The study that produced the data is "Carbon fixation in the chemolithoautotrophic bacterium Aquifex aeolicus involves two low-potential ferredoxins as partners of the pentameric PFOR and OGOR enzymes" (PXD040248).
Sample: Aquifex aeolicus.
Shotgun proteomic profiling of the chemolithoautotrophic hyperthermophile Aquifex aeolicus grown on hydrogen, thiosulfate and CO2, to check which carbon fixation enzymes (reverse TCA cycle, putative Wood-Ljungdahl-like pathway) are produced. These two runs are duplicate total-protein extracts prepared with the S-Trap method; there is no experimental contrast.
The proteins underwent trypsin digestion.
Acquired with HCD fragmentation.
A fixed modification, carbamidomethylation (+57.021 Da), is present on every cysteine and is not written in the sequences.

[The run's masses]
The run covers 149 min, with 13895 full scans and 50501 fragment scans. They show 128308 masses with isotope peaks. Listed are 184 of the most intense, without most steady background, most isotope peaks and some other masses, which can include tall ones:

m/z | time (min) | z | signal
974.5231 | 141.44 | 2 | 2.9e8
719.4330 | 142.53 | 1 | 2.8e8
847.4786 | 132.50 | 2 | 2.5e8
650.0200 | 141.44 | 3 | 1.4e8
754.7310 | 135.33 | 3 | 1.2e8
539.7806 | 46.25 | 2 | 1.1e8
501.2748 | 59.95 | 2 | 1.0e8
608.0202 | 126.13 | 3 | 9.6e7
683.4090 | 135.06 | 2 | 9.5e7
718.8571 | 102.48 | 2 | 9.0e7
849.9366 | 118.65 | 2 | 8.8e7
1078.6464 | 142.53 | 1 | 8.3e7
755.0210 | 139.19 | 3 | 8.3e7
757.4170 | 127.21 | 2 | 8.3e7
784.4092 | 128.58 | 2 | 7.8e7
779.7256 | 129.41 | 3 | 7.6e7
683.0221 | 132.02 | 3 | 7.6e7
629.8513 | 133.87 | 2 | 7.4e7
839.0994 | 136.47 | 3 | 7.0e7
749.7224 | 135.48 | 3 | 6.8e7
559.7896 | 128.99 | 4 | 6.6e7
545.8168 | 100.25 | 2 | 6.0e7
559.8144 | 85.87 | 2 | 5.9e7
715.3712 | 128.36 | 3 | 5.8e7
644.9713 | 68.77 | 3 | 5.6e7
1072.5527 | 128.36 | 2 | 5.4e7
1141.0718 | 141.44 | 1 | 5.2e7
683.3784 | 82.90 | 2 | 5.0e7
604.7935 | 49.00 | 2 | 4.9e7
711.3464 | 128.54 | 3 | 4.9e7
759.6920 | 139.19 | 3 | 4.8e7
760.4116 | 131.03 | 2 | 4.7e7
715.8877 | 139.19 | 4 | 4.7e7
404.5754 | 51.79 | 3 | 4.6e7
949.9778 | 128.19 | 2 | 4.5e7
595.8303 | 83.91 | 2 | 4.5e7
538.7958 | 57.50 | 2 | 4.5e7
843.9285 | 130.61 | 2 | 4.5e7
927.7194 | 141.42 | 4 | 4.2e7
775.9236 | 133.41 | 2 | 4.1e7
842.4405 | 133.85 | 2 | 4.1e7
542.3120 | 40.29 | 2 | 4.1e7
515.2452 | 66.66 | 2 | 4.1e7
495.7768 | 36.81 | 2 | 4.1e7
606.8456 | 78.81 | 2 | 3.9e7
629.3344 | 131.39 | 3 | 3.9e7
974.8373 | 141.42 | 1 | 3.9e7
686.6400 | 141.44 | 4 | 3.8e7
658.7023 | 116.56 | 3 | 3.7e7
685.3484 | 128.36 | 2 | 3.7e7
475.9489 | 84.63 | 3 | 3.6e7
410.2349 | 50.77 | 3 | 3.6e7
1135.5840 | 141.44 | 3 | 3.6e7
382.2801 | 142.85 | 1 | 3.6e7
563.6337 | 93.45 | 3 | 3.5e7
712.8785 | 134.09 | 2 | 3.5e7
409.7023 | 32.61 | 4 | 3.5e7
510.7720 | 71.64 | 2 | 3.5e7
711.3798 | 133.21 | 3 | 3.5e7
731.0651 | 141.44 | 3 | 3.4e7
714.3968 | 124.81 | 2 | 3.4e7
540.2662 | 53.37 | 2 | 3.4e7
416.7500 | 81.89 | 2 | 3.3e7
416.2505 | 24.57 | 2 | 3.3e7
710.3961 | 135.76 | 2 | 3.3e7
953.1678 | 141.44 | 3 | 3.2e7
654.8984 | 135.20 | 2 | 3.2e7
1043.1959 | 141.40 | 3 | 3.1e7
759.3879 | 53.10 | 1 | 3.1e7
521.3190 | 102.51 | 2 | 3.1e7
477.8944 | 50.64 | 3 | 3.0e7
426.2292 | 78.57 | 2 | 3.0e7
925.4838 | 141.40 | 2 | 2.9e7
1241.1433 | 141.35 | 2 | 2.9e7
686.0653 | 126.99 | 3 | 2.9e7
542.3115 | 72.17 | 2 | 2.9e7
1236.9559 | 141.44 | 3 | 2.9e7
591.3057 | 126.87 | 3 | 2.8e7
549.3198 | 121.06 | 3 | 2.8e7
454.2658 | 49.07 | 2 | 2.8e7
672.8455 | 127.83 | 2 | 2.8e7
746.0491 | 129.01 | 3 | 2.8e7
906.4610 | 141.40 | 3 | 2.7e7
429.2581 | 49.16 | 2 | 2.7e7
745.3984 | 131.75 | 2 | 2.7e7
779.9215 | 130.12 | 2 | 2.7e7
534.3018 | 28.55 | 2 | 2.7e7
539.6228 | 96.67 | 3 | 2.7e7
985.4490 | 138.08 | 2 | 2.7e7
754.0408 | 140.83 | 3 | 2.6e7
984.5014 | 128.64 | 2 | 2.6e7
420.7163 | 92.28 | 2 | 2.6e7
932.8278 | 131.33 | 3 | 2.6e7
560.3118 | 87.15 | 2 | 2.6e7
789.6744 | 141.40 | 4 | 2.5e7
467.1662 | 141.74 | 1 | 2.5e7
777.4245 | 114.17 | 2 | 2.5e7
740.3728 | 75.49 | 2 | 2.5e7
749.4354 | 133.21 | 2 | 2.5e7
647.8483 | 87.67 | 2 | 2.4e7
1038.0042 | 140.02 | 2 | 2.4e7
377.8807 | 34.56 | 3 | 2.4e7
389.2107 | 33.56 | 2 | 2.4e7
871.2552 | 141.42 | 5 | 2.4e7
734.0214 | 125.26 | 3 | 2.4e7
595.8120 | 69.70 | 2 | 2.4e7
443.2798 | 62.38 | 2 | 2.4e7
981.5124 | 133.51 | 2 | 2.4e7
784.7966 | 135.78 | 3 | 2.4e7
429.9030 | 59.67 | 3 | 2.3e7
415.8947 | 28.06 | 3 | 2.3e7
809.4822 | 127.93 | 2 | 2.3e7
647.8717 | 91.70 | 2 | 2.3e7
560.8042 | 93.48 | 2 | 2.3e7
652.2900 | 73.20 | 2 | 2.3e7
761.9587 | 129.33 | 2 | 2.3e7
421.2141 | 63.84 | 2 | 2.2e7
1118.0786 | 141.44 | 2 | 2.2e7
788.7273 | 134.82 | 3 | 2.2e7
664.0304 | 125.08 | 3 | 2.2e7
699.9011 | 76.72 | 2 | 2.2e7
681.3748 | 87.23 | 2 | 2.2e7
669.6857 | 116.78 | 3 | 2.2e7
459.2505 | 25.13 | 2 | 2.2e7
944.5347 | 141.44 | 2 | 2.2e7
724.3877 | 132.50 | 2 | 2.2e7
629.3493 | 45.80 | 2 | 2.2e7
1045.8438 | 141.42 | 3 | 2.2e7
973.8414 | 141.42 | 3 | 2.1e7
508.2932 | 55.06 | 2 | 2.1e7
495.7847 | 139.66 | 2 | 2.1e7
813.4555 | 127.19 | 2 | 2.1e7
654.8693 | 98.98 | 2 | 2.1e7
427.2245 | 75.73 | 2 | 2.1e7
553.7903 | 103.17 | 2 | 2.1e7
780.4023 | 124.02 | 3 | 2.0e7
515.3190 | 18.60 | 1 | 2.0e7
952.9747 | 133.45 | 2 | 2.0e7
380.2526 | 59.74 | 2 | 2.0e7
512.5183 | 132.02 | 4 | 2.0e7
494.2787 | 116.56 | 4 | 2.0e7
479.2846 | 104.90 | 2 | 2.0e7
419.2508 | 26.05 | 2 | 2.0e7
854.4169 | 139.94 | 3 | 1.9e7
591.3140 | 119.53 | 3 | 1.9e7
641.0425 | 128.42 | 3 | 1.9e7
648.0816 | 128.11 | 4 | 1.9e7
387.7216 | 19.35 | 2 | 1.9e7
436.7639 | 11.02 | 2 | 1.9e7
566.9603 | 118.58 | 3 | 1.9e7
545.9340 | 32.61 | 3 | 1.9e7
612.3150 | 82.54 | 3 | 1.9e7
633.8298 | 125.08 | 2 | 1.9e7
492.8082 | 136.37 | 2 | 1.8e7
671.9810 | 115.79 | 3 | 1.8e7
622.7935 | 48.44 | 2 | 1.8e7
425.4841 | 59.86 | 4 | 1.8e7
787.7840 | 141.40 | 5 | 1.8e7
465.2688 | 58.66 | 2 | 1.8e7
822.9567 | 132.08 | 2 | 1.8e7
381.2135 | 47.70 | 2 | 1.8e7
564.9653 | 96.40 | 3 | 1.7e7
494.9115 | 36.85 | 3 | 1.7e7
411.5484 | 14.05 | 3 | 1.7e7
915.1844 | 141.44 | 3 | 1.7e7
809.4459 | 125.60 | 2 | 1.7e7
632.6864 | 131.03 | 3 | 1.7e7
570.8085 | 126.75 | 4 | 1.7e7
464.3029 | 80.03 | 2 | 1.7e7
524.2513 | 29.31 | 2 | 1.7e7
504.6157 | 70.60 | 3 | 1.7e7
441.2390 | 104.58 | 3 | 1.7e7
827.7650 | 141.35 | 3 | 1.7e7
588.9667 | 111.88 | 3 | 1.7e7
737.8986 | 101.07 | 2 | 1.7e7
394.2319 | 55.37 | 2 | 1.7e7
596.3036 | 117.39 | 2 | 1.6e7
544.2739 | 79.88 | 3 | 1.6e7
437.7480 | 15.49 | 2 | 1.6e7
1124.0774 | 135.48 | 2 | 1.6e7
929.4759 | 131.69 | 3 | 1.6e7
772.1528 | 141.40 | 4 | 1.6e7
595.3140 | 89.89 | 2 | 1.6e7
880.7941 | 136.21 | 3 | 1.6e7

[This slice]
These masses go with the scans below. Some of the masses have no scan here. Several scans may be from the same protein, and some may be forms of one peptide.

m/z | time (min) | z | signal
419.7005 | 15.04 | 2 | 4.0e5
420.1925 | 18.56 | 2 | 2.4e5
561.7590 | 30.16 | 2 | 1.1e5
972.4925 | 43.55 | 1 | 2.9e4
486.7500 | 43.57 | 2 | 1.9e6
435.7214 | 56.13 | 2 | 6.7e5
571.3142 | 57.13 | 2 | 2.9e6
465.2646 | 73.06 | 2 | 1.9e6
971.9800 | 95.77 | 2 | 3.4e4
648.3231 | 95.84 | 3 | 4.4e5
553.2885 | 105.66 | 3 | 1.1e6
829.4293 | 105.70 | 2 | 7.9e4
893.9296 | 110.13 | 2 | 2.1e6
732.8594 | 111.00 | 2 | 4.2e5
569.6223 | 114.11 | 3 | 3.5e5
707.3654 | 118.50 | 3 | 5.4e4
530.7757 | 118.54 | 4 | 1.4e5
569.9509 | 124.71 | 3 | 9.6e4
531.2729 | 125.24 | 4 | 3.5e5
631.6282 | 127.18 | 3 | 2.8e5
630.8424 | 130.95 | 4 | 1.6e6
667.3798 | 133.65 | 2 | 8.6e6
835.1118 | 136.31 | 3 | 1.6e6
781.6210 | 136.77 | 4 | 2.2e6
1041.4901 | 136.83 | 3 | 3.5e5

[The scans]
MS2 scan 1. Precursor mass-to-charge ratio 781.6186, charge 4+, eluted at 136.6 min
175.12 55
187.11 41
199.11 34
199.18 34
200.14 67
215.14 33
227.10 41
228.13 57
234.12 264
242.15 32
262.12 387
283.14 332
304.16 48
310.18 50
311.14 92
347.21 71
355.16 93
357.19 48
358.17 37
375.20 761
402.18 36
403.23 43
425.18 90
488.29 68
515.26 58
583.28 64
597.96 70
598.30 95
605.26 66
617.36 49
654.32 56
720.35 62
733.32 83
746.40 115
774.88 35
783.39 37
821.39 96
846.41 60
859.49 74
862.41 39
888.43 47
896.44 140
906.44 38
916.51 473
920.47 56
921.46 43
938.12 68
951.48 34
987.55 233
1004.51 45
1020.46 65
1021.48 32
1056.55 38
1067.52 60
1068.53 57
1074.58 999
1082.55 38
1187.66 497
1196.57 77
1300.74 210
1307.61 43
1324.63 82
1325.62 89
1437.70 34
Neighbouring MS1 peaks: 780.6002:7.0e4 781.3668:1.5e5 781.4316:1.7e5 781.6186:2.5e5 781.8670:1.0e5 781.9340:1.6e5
Best candidate: FYNLEGKDFTDPEQIQEFVTHSWYK via the M+2 peak [0.95]
From: Hydrogenase large subunit (mbhL1, O66895)
Peak annotations: y2 (310.18); y4 (583.28); y5 (720.35); y6 (821.39); y7 (920.47); y9 (1196.57); y10 (1324.63); y11 (1437.70); y12^2 (783.39); y14^2 (896.44); y14^3 (597.96); b2 (311.14); b3 (425.18); y10-NH3 (1307.61); y12-NH3^2 (774.88); a2 (283.14); int. PEQ (355.16); y14^3 13C (598.30)

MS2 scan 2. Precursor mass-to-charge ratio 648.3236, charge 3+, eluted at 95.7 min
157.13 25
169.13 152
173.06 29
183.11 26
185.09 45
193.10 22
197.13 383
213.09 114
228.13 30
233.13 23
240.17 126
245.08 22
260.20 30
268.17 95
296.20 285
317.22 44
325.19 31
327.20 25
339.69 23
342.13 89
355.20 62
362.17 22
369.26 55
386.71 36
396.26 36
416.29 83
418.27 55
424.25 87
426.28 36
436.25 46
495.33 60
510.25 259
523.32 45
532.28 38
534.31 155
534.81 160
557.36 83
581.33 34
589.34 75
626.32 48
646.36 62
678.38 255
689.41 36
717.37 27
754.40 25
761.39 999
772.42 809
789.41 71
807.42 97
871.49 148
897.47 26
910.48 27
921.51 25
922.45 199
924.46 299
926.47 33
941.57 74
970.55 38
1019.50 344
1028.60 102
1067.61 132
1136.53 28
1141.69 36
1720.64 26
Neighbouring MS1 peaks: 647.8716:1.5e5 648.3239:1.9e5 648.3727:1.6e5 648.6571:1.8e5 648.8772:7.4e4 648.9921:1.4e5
Best candidate: RVIGYGDYPDEPYTGIK [0.99]
From: Hydrogenase large subunit (mbhL1, O66895)
Peak annotations: y2 (260.20); y3 (317.22); y4 (418.27); y5 (581.33); y6 (678.38); y6^2 (339.69); y7 (807.42); y8 (922.45); y9 (1019.50); y9^2 (510.25); b3 (369.26); b4 (426.28); b5 (589.34); b6 (646.36); b7 (761.39); b8 (924.46); b10 (1136.53); y7-H2O (789.41); int. GD (173.06); int. PD-CO (185.09); int. PD (213.09); int. DE (245.08); int. PDE (342.13); int. PYT (362.17); int. PYTGI (532.28)
Probably mixed in: AGVPVVPGSDGVLK (2+), giving b3 (228.13); b4 (325.19); y4 (416.29); b5 (424.25); b6 (523.32); y8 (772.42); y9 (871.49); y11 (1067.61)

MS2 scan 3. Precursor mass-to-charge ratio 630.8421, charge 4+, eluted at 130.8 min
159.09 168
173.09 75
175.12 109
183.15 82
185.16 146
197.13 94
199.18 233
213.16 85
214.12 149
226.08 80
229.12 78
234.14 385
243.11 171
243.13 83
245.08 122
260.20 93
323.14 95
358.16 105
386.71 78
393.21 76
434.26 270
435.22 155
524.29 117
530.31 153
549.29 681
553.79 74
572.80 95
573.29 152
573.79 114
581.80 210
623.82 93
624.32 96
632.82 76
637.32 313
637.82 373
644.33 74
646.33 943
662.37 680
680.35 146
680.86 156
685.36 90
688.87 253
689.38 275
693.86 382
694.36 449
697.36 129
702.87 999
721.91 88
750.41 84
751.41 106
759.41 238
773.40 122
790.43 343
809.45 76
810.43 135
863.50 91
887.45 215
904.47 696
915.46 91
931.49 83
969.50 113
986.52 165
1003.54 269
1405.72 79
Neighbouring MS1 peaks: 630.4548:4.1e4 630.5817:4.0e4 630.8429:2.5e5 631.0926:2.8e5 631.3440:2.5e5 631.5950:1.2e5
Best candidate: QGHIKPTWVDELIVNQIDTVSK [0.99]
From: Hydrogenase large subunit (mbhL1, O66895)
Peak annotations: y2 (234.14); y4 (434.26); y5 (549.29); y6 (662.37); y7 (790.43); y8 (904.47); y9 (1003.54); b3 (323.14); b9^2 (524.29); b10^2 (581.80); b11^2 (646.33); b12^2 (702.87); b13^2 (759.41); y7-NH3 (773.40); y7-H2O^2 (386.71); y8-NH3 (887.45); b10-H2O^2 (572.80); b10-NH3^2 (573.29); b11-H2O^2 (637.32); b11-NH3^2 (637.82); b12-H2O^2 (693.86); b12-NH3^2 (694.36); int. IV-CO (185.16); int. IV (213.16); int. VN (214.12); int. ID (229.12); int. NQ (243.11); int. EL (243.13); int. DE (245.08); int. DEL (358.16); Imm-W (159.09)

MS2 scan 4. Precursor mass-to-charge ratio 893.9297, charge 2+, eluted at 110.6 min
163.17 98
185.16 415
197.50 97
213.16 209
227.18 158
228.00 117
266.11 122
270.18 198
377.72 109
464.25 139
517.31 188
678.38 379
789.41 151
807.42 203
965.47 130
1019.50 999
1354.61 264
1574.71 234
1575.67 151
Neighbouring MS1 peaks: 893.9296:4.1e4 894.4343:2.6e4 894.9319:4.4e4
Compared with scan 2, this peptide measures about 156.10 Da lighter. Recurring here: scan 2's y6, y7 and y9. Moved by the same mass: scan 2's b3 to 213.16 (b2 here), b4 to 270.18 (b3 here).
Best candidate: VIGYGDYPDEPYTGIK [0.90]
From: Hydrogenase large subunit (mbhL1, O66895)
Peak annotations: y6 (678.38); y7 (807.42); y9 (1019.50); y12 (1354.61); y14 (1574.71); b2 (213.16); b3 (270.18); y7-H2O (789.41); a2 (185.16)

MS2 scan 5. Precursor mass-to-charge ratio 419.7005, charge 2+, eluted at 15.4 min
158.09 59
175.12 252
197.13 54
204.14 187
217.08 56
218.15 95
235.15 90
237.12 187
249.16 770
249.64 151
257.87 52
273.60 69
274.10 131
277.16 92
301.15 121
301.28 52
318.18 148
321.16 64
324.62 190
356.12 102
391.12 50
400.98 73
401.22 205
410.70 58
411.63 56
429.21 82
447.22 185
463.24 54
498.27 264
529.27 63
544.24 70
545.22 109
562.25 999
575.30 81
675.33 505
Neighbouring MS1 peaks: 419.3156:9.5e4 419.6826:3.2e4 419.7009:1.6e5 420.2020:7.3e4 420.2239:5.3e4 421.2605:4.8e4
Best candidate: YLDENGK [0.99]
From: Hydrogenase large subunit (mbhL1, O66895)
Peak annotations: y2 (204.14); y3 (318.18); y4 (447.22); y5 (562.25); y6 (675.33); b2 (277.16); y3-NH3 (301.15); y4-H2O (429.21); y5-H2O (544.24); y5-NH3 (545.22); a2 (249.16)

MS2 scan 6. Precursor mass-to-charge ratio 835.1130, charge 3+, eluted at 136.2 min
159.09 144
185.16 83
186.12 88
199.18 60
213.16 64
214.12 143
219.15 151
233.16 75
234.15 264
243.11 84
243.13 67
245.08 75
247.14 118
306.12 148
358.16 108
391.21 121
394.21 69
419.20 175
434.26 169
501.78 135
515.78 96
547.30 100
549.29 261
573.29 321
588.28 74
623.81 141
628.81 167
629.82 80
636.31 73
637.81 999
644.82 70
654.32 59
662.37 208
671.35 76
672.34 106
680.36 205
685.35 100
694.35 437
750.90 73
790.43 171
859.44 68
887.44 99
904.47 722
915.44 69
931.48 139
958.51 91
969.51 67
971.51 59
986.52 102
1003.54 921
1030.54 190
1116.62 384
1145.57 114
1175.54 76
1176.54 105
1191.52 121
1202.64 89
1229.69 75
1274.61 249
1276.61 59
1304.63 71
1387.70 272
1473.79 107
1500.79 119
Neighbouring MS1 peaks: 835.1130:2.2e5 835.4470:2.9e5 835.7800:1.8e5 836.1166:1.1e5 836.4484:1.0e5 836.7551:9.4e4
Against scan 3, this peptide measures about 17.02 Da lighter. The peaks in common include that scan's y2, y4, y5, y6, y7, y8 and y9. Moved by the same mass, divided by the ion's charge: scan 3's b3 to 306.12, b9^2 to 515.78, b10^2 to 573.29, b11^2 to 637.81, b12^2 to 694.35.
Best candidate: (pyro)-QGHIKPTWVDELIVNQIDTVSK [0.99]
From: Hydrogenase large subunit (mbhL1, O66895)
Peak annotations: y2 (234.15); y4 (434.26); y5 (549.29); y6 (662.37); y7 (790.43); y8 (904.47); y9 (1003.54); y10 (1116.62); y13 (1473.79); b3 (306.12); b4 (419.20); b5 (547.30); b8 (931.48); b9 (1030.54); b9^2 (515.78); b10 (1145.57); b10^2 (573.29); b11 (1274.61); b11^2 (637.81); b12 (1387.70); b12^2 (694.35); b13 (1500.79); b13^2 (750.90); y8-NH3 (887.44); y9-NH3 (986.52); b11-H2O^2 (628.81); b12-H2O^2 (685.35); b17-NH3^2 (969.51); a4 (391.21); int. IV-CO (185.16); int. VN-CO (186.12); int. IV (213.16); int. VN (214.12); int. NQ (243.11); int. EL (243.13); int. DE (245.08); int. DEL (358.16); Imm-W (159.09)

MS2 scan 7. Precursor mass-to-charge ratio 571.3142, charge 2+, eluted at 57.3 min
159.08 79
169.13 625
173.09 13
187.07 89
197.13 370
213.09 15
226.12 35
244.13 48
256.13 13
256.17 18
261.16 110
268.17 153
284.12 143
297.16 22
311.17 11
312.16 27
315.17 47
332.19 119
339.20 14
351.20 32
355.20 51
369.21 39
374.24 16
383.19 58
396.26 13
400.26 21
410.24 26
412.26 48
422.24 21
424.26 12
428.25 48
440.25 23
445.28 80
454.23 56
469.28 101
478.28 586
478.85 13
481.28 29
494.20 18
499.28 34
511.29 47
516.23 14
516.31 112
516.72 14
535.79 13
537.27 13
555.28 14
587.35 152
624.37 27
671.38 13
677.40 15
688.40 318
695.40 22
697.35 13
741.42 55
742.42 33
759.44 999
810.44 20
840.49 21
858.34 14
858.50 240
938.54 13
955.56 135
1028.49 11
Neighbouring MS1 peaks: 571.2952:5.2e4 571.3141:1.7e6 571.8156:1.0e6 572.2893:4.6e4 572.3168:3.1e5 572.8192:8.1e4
Best candidate: ADPVATAALANK [0.99]
From: Hydrogenase large subunit (mbhL1, O66895)
Peak annotations: y2 (261.16); y3 (332.19); y4 (445.28); y5 (516.31); y6 (587.35); y7 (688.40); y8 (759.44); y9 (858.50); y10 (955.56); y10^2 (478.28); y11^2 (535.79); b2 (187.07); b3 (284.12); b4 (383.19); b5 (454.23); b6 (555.28); b8 (697.35); b9 (810.44); y2-NH3 (244.13); y3-NH3 (315.17); y4-NH3 (428.25); y5-NH3 (499.28); y8-H2O (741.42); y9-H2O (840.49); y10-H2O^2 (469.28); b6-H2O (537.27); a2 (159.08); a3 (256.13); a4 (355.20); int. PV-CO (169.13); int. AT (173.09); int. PV (197.13); int. DP (213.09); int. AAL (256.17); int. PVA (268.17); int. DPV (312.16); int. PVAT (369.21); int. PVATA (440.25); int. PVATAA (511.29)

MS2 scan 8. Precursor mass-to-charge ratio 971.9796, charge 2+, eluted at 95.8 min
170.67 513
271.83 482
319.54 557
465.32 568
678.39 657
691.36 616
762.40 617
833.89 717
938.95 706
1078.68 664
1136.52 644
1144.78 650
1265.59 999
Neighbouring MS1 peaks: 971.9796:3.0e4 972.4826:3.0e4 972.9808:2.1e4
Best candidate: RVIGYGDYPDEPYTGIK [0.60]
From: Hydrogenase large subunit (mbhL1, O66895), if the peptide is right
Peak annotations: y6 (678.39); b10 (1136.52); b11 (1265.59)

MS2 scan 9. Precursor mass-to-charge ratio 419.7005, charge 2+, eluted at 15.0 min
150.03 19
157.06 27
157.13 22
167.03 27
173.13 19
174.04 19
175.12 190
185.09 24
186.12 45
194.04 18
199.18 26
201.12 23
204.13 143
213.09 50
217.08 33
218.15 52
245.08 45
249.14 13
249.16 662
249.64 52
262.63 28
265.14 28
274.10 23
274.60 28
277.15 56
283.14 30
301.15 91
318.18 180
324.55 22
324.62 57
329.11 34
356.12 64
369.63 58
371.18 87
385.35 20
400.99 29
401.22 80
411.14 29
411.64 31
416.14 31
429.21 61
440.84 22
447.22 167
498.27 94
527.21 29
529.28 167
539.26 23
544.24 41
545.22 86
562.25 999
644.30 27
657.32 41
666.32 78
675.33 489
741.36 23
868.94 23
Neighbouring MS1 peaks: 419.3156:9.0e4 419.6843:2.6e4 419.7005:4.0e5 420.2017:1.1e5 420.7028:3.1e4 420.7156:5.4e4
The same precursor as scan 5 and at about the same time. The peaks in common include scan 5's b2, y2, y3, y4, y5 and y6.
Best candidate: YLDENGK [0.99]
From: Hydrogenase large subunit (mbhL1, O66895)
Peak annotations: y2 (204.13); y3 (318.18); y4 (447.22); y5 (562.25); y6 (675.33); b2 (277.15); y2-H2O (186.12); y3-NH3 (301.15); y4-H2O (429.21); y5-H2O (544.24); y5-NH3 (545.22); y6-H2O (657.32); a2 (249.16); int. DE-CO (217.08); int. DE (245.08); int. DENG (416.14)

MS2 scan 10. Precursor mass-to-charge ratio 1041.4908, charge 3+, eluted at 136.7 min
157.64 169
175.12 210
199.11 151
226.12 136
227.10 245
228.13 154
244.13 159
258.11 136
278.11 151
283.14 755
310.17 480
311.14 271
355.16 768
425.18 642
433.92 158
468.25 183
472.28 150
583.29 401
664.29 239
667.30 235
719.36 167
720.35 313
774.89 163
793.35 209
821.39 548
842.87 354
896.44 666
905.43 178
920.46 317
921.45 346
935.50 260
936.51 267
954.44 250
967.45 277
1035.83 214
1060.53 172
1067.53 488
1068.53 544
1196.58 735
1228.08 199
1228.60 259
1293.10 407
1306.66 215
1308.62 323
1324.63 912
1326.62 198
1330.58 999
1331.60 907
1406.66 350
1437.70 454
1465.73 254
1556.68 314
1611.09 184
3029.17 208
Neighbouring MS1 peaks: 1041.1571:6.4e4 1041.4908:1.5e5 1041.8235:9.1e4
Best candidate: FYNLEGKDFTDPEQIQEFVTHSWYK via the M+1 peak [0.99]
From: Hydrogenase large subunit (mbhL1, O66895)
Peak annotations: y2 (310.17); y4 (583.29); y5 (720.35); y6 (821.39); y7 (920.46); y8 (1067.53); y9 (1196.58); y10 (1324.63); y11 (1437.70); y11^2 (719.36); y14^2 (896.44); y20^2 (1228.08); b2 (311.14); b3 (425.18); b5 (667.30); b8 (967.45); b11 (1330.58); b13 (1556.68); b14^2 (842.87); b23^2 (1406.66); y12-NH3^2 (774.89); b16-H2O^2 (954.44); a2 (283.14); int. PE-CO (199.11); int. PE (227.10); int. NL (228.13); int. KD (244.13); int. EQ (258.11); int. YN (278.11); int. PEQ (355.16); int. PEQI (468.25)

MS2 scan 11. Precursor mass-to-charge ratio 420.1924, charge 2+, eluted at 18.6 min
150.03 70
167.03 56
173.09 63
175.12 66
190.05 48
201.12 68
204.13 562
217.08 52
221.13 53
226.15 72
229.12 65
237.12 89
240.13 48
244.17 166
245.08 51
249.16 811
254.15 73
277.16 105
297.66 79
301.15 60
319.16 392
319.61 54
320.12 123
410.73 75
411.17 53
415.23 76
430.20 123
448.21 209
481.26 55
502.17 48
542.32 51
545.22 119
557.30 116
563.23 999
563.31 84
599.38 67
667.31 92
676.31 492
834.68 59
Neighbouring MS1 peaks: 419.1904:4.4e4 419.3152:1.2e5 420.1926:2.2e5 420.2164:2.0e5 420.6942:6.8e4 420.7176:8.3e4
Against scan 5, this peptide measures about 0.98 Da heavier. The peaks in common include that scan's b2 and y2. Shifted by that mass: that scan's y3 to 319.16, y4 to 448.21, y5 to 563.23, y6 to 676.31.
Best candidate: YLDEN(deam)GK [0.99]
From: Hydrogenase large subunit (mbhL1, O66895)
Peak annotations: y2 (204.13); y3 (319.16); y4 (448.21); y5 (563.23); y6 (676.31); b2 (277.16); y3-H2O (301.15); y4-H2O (430.20); y5-H2O (545.22); a2 (249.16); int. LD-CO (201.12); int. DE-CO (217.08); int. LD (229.12); int. DE (245.08)

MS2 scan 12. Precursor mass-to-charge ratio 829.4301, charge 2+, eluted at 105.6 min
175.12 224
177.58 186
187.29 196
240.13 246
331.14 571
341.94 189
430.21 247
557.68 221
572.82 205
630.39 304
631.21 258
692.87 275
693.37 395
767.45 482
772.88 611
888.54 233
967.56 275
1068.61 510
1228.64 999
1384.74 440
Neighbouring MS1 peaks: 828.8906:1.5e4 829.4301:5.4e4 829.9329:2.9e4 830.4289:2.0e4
Best candidate: ICGVCTSIHALASLR [0.99]
From: Hydrogenase large subunit (mbhL1, O66895)
Peak annotations: y1 (175.12); y6 (630.39); y7 (767.45); y9 (967.56); y10 (1068.61); y11 (1228.64); y13 (1384.74); y13^2 (692.87); y14^2 (772.88); b3 (331.14); b4 (430.21); y13^2 13C (693.37)

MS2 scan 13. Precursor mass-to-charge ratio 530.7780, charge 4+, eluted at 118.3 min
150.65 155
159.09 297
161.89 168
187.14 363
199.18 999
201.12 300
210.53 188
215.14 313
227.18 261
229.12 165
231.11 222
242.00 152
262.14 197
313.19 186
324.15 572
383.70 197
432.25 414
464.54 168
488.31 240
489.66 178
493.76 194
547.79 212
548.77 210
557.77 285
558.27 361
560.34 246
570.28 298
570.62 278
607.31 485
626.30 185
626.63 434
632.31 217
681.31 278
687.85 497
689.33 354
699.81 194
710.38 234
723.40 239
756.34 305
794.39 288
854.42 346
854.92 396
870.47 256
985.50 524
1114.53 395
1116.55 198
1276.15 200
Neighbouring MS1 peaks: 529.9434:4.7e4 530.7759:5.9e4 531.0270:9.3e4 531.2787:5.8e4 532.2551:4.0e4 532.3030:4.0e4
Best candidate: ILWHSNGVVEDFYKGVEK [0.99]
From: Hydrogenase large subunit (mbhL1, O66895)
Peak annotations: y4 (432.25); y5 (560.34); y6 (723.40); y7 (870.47); y8 (985.50); y9 (1114.53); y9^2 (557.77); y10^2 (607.31); y15^2 (854.42); b2 (227.18); y9-H2O^2 (548.77); a2 (199.18); Imm-W (159.09); y9^2 13C (558.27); y15^2 13C (854.92)

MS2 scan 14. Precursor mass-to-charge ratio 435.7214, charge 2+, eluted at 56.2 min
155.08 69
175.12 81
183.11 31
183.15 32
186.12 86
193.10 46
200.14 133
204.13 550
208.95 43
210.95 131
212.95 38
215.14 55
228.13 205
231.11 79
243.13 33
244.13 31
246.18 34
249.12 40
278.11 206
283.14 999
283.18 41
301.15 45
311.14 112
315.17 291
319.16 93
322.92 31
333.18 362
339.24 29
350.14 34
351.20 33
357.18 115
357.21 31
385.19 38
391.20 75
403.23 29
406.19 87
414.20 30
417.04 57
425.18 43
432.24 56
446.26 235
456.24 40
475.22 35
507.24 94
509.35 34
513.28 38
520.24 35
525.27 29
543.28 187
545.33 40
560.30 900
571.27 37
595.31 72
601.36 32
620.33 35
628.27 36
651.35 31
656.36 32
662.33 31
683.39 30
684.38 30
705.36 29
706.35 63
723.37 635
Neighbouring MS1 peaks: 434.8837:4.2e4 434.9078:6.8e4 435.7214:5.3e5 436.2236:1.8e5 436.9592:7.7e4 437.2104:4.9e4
Best candidate: FYNLEGK [0.99]
From: Hydrogenase large subunit (mbhL1, O66895)
Peak annotations: y2 (204.13); y3 (333.18); y4 (446.26); y5 (560.30); y6 (723.37); b2 (311.14); b3 (425.18); y2-H2O (186.12); y3-H2O (315.17); y5-NH3 (543.28); y6-H2O (705.36); y6-NH3 (706.35); a2 (283.14); int. NL-CO (200.14); int. LE-CO (215.14); int. NL (228.13); int. LE (243.13); int. YN (278.11); int. NLE (357.18); int. YNL (391.20); int. NLEG (414.20); int. YNLE (520.24)

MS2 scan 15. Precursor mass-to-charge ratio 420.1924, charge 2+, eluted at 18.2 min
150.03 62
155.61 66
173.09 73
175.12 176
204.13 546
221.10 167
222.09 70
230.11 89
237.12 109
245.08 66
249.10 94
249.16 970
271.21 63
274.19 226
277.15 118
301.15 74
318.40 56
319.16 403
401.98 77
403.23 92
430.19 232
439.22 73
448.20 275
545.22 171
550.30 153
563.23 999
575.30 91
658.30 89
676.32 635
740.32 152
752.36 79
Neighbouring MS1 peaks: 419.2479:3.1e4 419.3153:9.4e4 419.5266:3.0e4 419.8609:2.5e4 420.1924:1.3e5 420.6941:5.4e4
Same precursor as scan 11 and at about the same time. Recurring here: that scan's b2, y2, y3, y4, y5 and y6.
Best candidate: YLDEN(deam)GK [0.99]
From: Hydrogenase large subunit (mbhL1, O66895)
Peak annotations: y2 (204.13); y3 (319.16); y4 (448.20); y5 (563.23); y6 (676.32); b2 (277.15); y3-H2O (301.15); y4-H2O (430.19); y5-H2O (545.22); y6-H2O (658.30); a2 (249.16); int. DE (245.08)

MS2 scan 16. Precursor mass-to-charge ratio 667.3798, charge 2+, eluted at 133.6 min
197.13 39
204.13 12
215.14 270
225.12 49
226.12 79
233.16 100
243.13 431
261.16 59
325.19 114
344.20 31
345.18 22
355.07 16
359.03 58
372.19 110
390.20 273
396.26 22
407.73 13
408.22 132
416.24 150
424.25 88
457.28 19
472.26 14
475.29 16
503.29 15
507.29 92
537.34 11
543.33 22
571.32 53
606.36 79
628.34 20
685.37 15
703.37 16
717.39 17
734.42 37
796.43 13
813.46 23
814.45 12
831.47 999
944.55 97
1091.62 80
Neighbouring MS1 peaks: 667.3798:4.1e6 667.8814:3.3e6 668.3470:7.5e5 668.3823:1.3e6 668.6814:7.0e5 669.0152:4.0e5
Best candidate: ELFIPQVVFGGK [0.99]
From: Hydrogenase large subunit (mbhL1, O66895)
Peak annotations: y2 (204.13); y3 (261.16); y4 (408.22); y5 (507.29); y6 (606.36); y7 (734.42); y8 (831.47); y8^2 (416.24); y9 (944.55); y10 (1091.62); b2 (243.13); b3 (390.20); b4 (503.29); y7-NH3 (717.39); y8-NH3 (814.45); y8-NH3^2 (407.73); b2-H2O (225.12); b3-H2O (372.19); a2 (215.14); a4 (475.29); int. PQ (226.12); int. PQV (325.19); int. PQVV (424.25); int. PQVVF (571.32); int. PQVVFG (628.34)

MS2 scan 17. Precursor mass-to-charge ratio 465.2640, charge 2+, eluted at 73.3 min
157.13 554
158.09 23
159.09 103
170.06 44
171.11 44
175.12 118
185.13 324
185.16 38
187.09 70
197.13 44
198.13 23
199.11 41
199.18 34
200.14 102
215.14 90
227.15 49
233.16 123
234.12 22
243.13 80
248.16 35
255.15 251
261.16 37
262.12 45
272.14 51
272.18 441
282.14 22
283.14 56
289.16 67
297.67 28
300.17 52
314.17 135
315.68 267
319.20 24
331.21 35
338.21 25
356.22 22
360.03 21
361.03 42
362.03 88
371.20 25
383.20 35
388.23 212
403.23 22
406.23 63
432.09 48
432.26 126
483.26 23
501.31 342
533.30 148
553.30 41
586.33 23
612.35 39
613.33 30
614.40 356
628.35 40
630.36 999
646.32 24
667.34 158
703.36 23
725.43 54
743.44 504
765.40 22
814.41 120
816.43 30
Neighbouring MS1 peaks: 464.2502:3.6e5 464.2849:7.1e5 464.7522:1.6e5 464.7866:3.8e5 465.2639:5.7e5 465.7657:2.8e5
Best candidate: WLPTTVGR [0.99]
From: Hydrogenase large subunit (mbhL1, O66895)
Peak annotations: y1 (175.12); y3 (331.21); y4 (432.26); y5 (533.30); y6 (630.36); y6^2 (315.68); y7 (743.44); b2 (300.17); y1-NH3 (158.09); y6-H2O (612.35); y6-NH3 (613.33); y7-H2O (725.43); a2 (272.18); int. PT-CO (171.11); int. PT (199.11); Imm-W (159.09)
Probably mixed in: IFNFSATK (2+), giving y2 (248.16); b2 (261.16); y3 (319.20); y4 (406.23); y5 (553.30); y6 (667.34); y7 (814.41)

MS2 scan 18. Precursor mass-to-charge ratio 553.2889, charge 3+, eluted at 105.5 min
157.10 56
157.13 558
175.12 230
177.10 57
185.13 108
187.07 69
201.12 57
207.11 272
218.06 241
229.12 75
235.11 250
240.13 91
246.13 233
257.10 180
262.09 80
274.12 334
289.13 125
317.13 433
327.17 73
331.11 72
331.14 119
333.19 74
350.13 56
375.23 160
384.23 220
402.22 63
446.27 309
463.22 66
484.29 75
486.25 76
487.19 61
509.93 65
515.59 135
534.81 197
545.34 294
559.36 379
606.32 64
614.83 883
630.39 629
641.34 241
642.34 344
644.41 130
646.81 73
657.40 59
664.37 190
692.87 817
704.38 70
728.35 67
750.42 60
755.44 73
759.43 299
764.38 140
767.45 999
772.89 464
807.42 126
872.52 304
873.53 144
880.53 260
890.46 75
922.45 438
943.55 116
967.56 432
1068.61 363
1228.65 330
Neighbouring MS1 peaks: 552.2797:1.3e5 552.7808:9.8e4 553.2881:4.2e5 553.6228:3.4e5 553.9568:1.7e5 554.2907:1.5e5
The same neutral mass as scan 12, in a different charge state and at about the same time. The peaks in common include scan 12's y1, y6, y7, y9, y10, y11, y13^2 and y14^2.
Best candidate: ICGVCTSIHALASLR [0.99]
From: Hydrogenase large subunit (mbhL1, O66895)
Peak annotations: y1 (175.12); y3 (375.23); y4 (446.27); y5 (559.36); y6 (630.39); y7 (767.45); y7^2 (384.23); y8 (880.53); y9 (967.56); y9^2 (484.29); y10 (1068.61); y10^2 (534.81); y11 (1228.65); y11^2 (614.83); y12^2 (664.37); y13^2 (692.87); y14^2 (772.89); y14^3 (515.59); b2 (274.12); b3 (331.14); y11-NH3^2 (606.32); y14-NH3^2 (764.38); a2 (246.13); int. GV (157.10); int. AL-CO (157.13); int. AL (185.13); int. SI (201.12); int. CG (218.06); int. CT (262.09); int. CGV (317.13)
Probably mixed in: YALDVVLASR (2+), giving b2 (235.11); y3 (333.19); b4 (463.22); y5 (545.34); y6 (644.41); y7 (759.43); y8 (872.52); y9 (943.55)

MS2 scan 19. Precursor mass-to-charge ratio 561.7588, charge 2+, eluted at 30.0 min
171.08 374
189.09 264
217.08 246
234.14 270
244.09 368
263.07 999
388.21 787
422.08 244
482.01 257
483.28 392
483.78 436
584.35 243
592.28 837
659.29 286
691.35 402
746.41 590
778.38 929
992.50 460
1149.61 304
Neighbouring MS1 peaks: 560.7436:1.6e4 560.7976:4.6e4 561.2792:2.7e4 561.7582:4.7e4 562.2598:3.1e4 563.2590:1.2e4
Best candidate: AGDTSVANMEK [0.90]
From: Hydrogenase large subunit (mbhL1, O66895)
Peak annotations: y5 (592.28); y6 (691.35); y7 (778.38); b3 (244.09)

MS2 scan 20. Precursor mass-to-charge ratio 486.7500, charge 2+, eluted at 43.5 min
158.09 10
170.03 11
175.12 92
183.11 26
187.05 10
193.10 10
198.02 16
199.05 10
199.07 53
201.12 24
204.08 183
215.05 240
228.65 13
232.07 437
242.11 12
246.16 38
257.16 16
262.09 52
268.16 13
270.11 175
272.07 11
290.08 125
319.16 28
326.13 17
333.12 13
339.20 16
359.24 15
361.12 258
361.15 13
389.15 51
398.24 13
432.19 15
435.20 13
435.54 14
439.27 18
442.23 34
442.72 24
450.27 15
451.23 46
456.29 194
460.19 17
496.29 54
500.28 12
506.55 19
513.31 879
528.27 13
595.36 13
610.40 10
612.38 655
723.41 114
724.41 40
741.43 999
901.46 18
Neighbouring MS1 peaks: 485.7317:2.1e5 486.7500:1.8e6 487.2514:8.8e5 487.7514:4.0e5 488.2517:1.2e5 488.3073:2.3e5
Best candidate: ACEVGPLAR [0.99]
From: Hydrogenase large subunit (mbhL1, O66895)
Peak annotations: y1 (175.12); y2 (246.16); y3 (359.24); y4 (456.29); y4^2 (228.65); y5 (513.31); y5^2 (257.16); y6 (612.38); y7 (741.43); y8 (901.46); y8^2 (451.23); b2 (232.07); b3 (361.12); b4 (460.19); y1-NH3 (158.09); y4-NH3 (439.27); y5-NH3 (496.29); y6-NH3 (595.36); y7-H2O (723.41); y8-H2O^2 (442.23); a2 (204.08); a3 (333.12); a4 (432.19); int. CE-CO (262.09); int. GPL (268.16); int. CE-H2O (272.07); int. CE (290.08); int. GPLA (339.20); int. CEV (389.15)

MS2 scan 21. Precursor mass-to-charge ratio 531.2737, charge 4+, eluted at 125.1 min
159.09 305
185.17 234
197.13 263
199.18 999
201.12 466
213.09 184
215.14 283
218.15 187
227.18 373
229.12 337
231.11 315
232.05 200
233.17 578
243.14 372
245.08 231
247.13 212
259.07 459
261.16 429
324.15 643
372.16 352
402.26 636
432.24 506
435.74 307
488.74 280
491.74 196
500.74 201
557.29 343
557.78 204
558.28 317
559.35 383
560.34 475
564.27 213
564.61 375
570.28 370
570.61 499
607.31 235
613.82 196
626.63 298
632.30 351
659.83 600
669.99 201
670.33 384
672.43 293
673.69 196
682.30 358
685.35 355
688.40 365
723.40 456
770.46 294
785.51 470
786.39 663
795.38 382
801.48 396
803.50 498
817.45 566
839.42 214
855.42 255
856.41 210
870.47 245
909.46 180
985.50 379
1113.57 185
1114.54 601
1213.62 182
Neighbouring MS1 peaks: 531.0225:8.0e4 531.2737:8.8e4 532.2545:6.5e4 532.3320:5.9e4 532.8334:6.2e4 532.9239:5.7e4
Best candidate: ILWHSN(deam)GVVEDFYKGVEK via the M+1 peak [0.90]
From: Hydrogenase large subunit (mbhL1, O66895)
Peak annotations: y4 (432.24); y5 (560.34); y6 (723.40); y7 (870.47); y7^2 (435.74); y8 (985.50); y9 (1114.54); y9^2 (557.78); y10 (1213.62); y10^2 (607.31); y12^2 (685.35); y14^2 (786.39); y15^3 (570.28); y16^3 (632.30); y17^3 (669.99); b2 (227.18); a2 (199.18); Imm-W (159.09); y9^2 13C (558.28); y15^3 13C (570.61)

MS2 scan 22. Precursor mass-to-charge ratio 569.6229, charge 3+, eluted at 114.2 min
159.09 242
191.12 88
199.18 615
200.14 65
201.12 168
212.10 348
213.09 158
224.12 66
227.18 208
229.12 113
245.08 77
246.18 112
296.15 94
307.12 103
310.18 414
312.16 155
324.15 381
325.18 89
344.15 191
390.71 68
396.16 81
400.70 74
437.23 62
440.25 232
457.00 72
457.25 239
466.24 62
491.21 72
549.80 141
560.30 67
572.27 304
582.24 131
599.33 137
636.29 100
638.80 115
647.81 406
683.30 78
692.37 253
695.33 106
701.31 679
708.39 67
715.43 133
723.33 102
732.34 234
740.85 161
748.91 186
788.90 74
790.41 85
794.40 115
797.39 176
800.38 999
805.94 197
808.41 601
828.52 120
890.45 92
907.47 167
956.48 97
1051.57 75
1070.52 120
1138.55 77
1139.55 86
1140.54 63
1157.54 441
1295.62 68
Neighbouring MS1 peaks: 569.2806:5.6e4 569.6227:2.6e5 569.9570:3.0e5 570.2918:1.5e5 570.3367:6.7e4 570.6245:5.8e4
Compared with scan 13, the neutral mass is about 413.24 Da lighter. Shared peaks include that scan's b2. Shifted by that mass, divided by the ion's charge: that scan's y6 to 310.18 (y2 here), y8 to 572.27 (y4 here), y9 to 701.31 (y5 here), y10^2 to 400.70 (y6^2 here), y15^2 to 647.81 (y11^2 here).
Best candidate: ILWHSNGVVEDFYK [0.99]
From: Hydrogenase large subunit (mbhL1, O66895)
Peak annotations: y2 (310.18); y3 (457.25); y4 (572.27); y5 (701.31); y6 (800.38); y6^2 (400.70); y8 (956.48); y9 (1070.52); y10 (1157.54); y11^2 (647.81); y12^2 (740.85); y13^2 (797.39); b2 (227.18); b7 (808.41); b8 (907.47); y5-H2O (683.30); y10-H2O (1139.55); y10-NH3 (1140.54); y11-H2O^2 (638.80); y12-NH3^2 (732.34); b7-H2O (790.41); b8-NH3 (890.45); a2 (199.18); int. VE-CO (201.12); int. VE (229.12); int. ED (245.08); int. WH-CO (296.15); int. WH (324.15); int. VED (344.15); int. LWH (437.23); int. VEDF (491.21); Imm-W (159.09)

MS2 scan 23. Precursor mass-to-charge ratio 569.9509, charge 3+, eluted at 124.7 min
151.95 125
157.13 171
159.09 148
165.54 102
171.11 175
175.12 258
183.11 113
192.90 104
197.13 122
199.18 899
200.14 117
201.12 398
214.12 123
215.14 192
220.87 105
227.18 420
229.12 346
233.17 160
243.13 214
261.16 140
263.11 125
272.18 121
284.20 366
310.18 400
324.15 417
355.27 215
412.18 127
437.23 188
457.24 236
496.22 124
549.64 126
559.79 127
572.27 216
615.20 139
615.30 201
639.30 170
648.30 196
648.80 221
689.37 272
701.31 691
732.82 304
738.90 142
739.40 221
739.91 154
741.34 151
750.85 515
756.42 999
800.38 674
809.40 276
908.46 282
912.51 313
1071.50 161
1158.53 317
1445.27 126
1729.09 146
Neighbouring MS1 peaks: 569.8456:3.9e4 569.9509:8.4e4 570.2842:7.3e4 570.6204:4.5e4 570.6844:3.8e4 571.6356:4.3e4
Relative to scan 22, this peptide measures about 0.98 Da heavier. The peaks in common include scan 22's b2, y2, y3, y4, y5 and y6. Moved by the same mass, divided by the ion's charge: that scan's b7 to 809.40, b8 to 908.46, y9 to 1071.50, y10 to 1158.53, y11^2 to 648.30.
Best candidate: ILWHSN(deam)GVVEDFYK [0.98]
From: Hydrogenase large subunit (mbhL1, O66895)
Peak annotations: y2 (310.18); y3 (457.24); y4 (572.27); y5 (701.31); y6 (800.38); y9 (1071.50); y10 (1158.53); y11^2 (648.30); y12^2 (741.34); b2 (227.18); b7 (809.40); b8 (908.46); y11-H2O^2 (639.30); y12-NH3^2 (732.82); b10-H2O^2 (559.79); a2 (199.18); int. VE-CO (201.12); int. VE (229.12); int. WH (324.15); int. LWH (437.23); Imm-W (159.09); y11^2 13C (648.80)

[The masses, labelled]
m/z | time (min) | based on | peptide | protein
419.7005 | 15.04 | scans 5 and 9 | YLDENGK | mbhL1
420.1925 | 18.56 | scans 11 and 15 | YLDEN(deam)GK | mbhL1
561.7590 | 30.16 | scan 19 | AGDTSVANMEK | mbhL1
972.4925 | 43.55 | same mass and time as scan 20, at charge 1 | ACEVGPLAR | mbhL1
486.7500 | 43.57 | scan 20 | ACEVGPLAR | mbhL1
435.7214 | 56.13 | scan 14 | FYNLEGK | mbhL1
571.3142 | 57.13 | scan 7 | ADPVATAALANK | mbhL1
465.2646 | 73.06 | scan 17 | WLPTTVGR | mbhL1
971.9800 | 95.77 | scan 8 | RVIGYGDYPDEPYTGIK (uncertain) | mbhL1, if the peptide is right
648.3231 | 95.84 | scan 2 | RVIGYGDYPDEPYTGIK | mbhL1
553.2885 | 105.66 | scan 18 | ICGVCTSIHALASLR | mbhL1
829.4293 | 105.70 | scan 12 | ICGVCTSIHALASLR | mbhL1
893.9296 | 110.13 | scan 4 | VIGYGDYPDEPYTGIK | mbhL1
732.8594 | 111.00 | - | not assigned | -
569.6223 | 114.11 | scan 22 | ILWHSNGVVEDFYK | mbhL1
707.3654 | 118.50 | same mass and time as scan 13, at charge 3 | ILWHSNGVVEDFYKGVEK | mbhL1
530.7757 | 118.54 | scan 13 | ILWHSNGVVEDFYKGVEK | mbhL1
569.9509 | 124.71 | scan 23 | ILWHSN(deam)GVVEDFYK | mbhL1
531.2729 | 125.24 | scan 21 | ILWHSN(deam)GVVEDFYKGVEK via the M+1 peak | mbhL1
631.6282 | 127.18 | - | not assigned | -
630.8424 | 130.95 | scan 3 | QGHIKPTWVDELIVNQIDTVSK | mbhL1
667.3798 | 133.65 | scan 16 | ELFIPQVVFGGK | mbhL1
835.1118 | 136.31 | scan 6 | (pyro)-QGHIKPTWVDELIVNQIDTVSK | mbhL1
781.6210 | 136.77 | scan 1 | FYNLEGKDFTDPEQIQEFVTHSWYK via the M+2 peak | mbhL1
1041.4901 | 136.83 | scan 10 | FYNLEGKDFTDPEQIQEFVTHSWYK via the M+1 peak | mbhL1

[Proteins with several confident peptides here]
- Scans 1, 2, 3, 4, 5, 6, 7, 9, 10, 11, 12, 13, 14, 15, 16, 17, 18, 19, 20, 21, 22 and 23: 14 peptides of Hydrogenase large subunit (mbhL1, O66895). These scans cover residues 61-75, 126-137, 223-234, 308-324, 332-349, 352-376, 408-414, 427-435, 445-466, 475-482 and 510-520 of its 633 residues. Scan 8 may belong here too.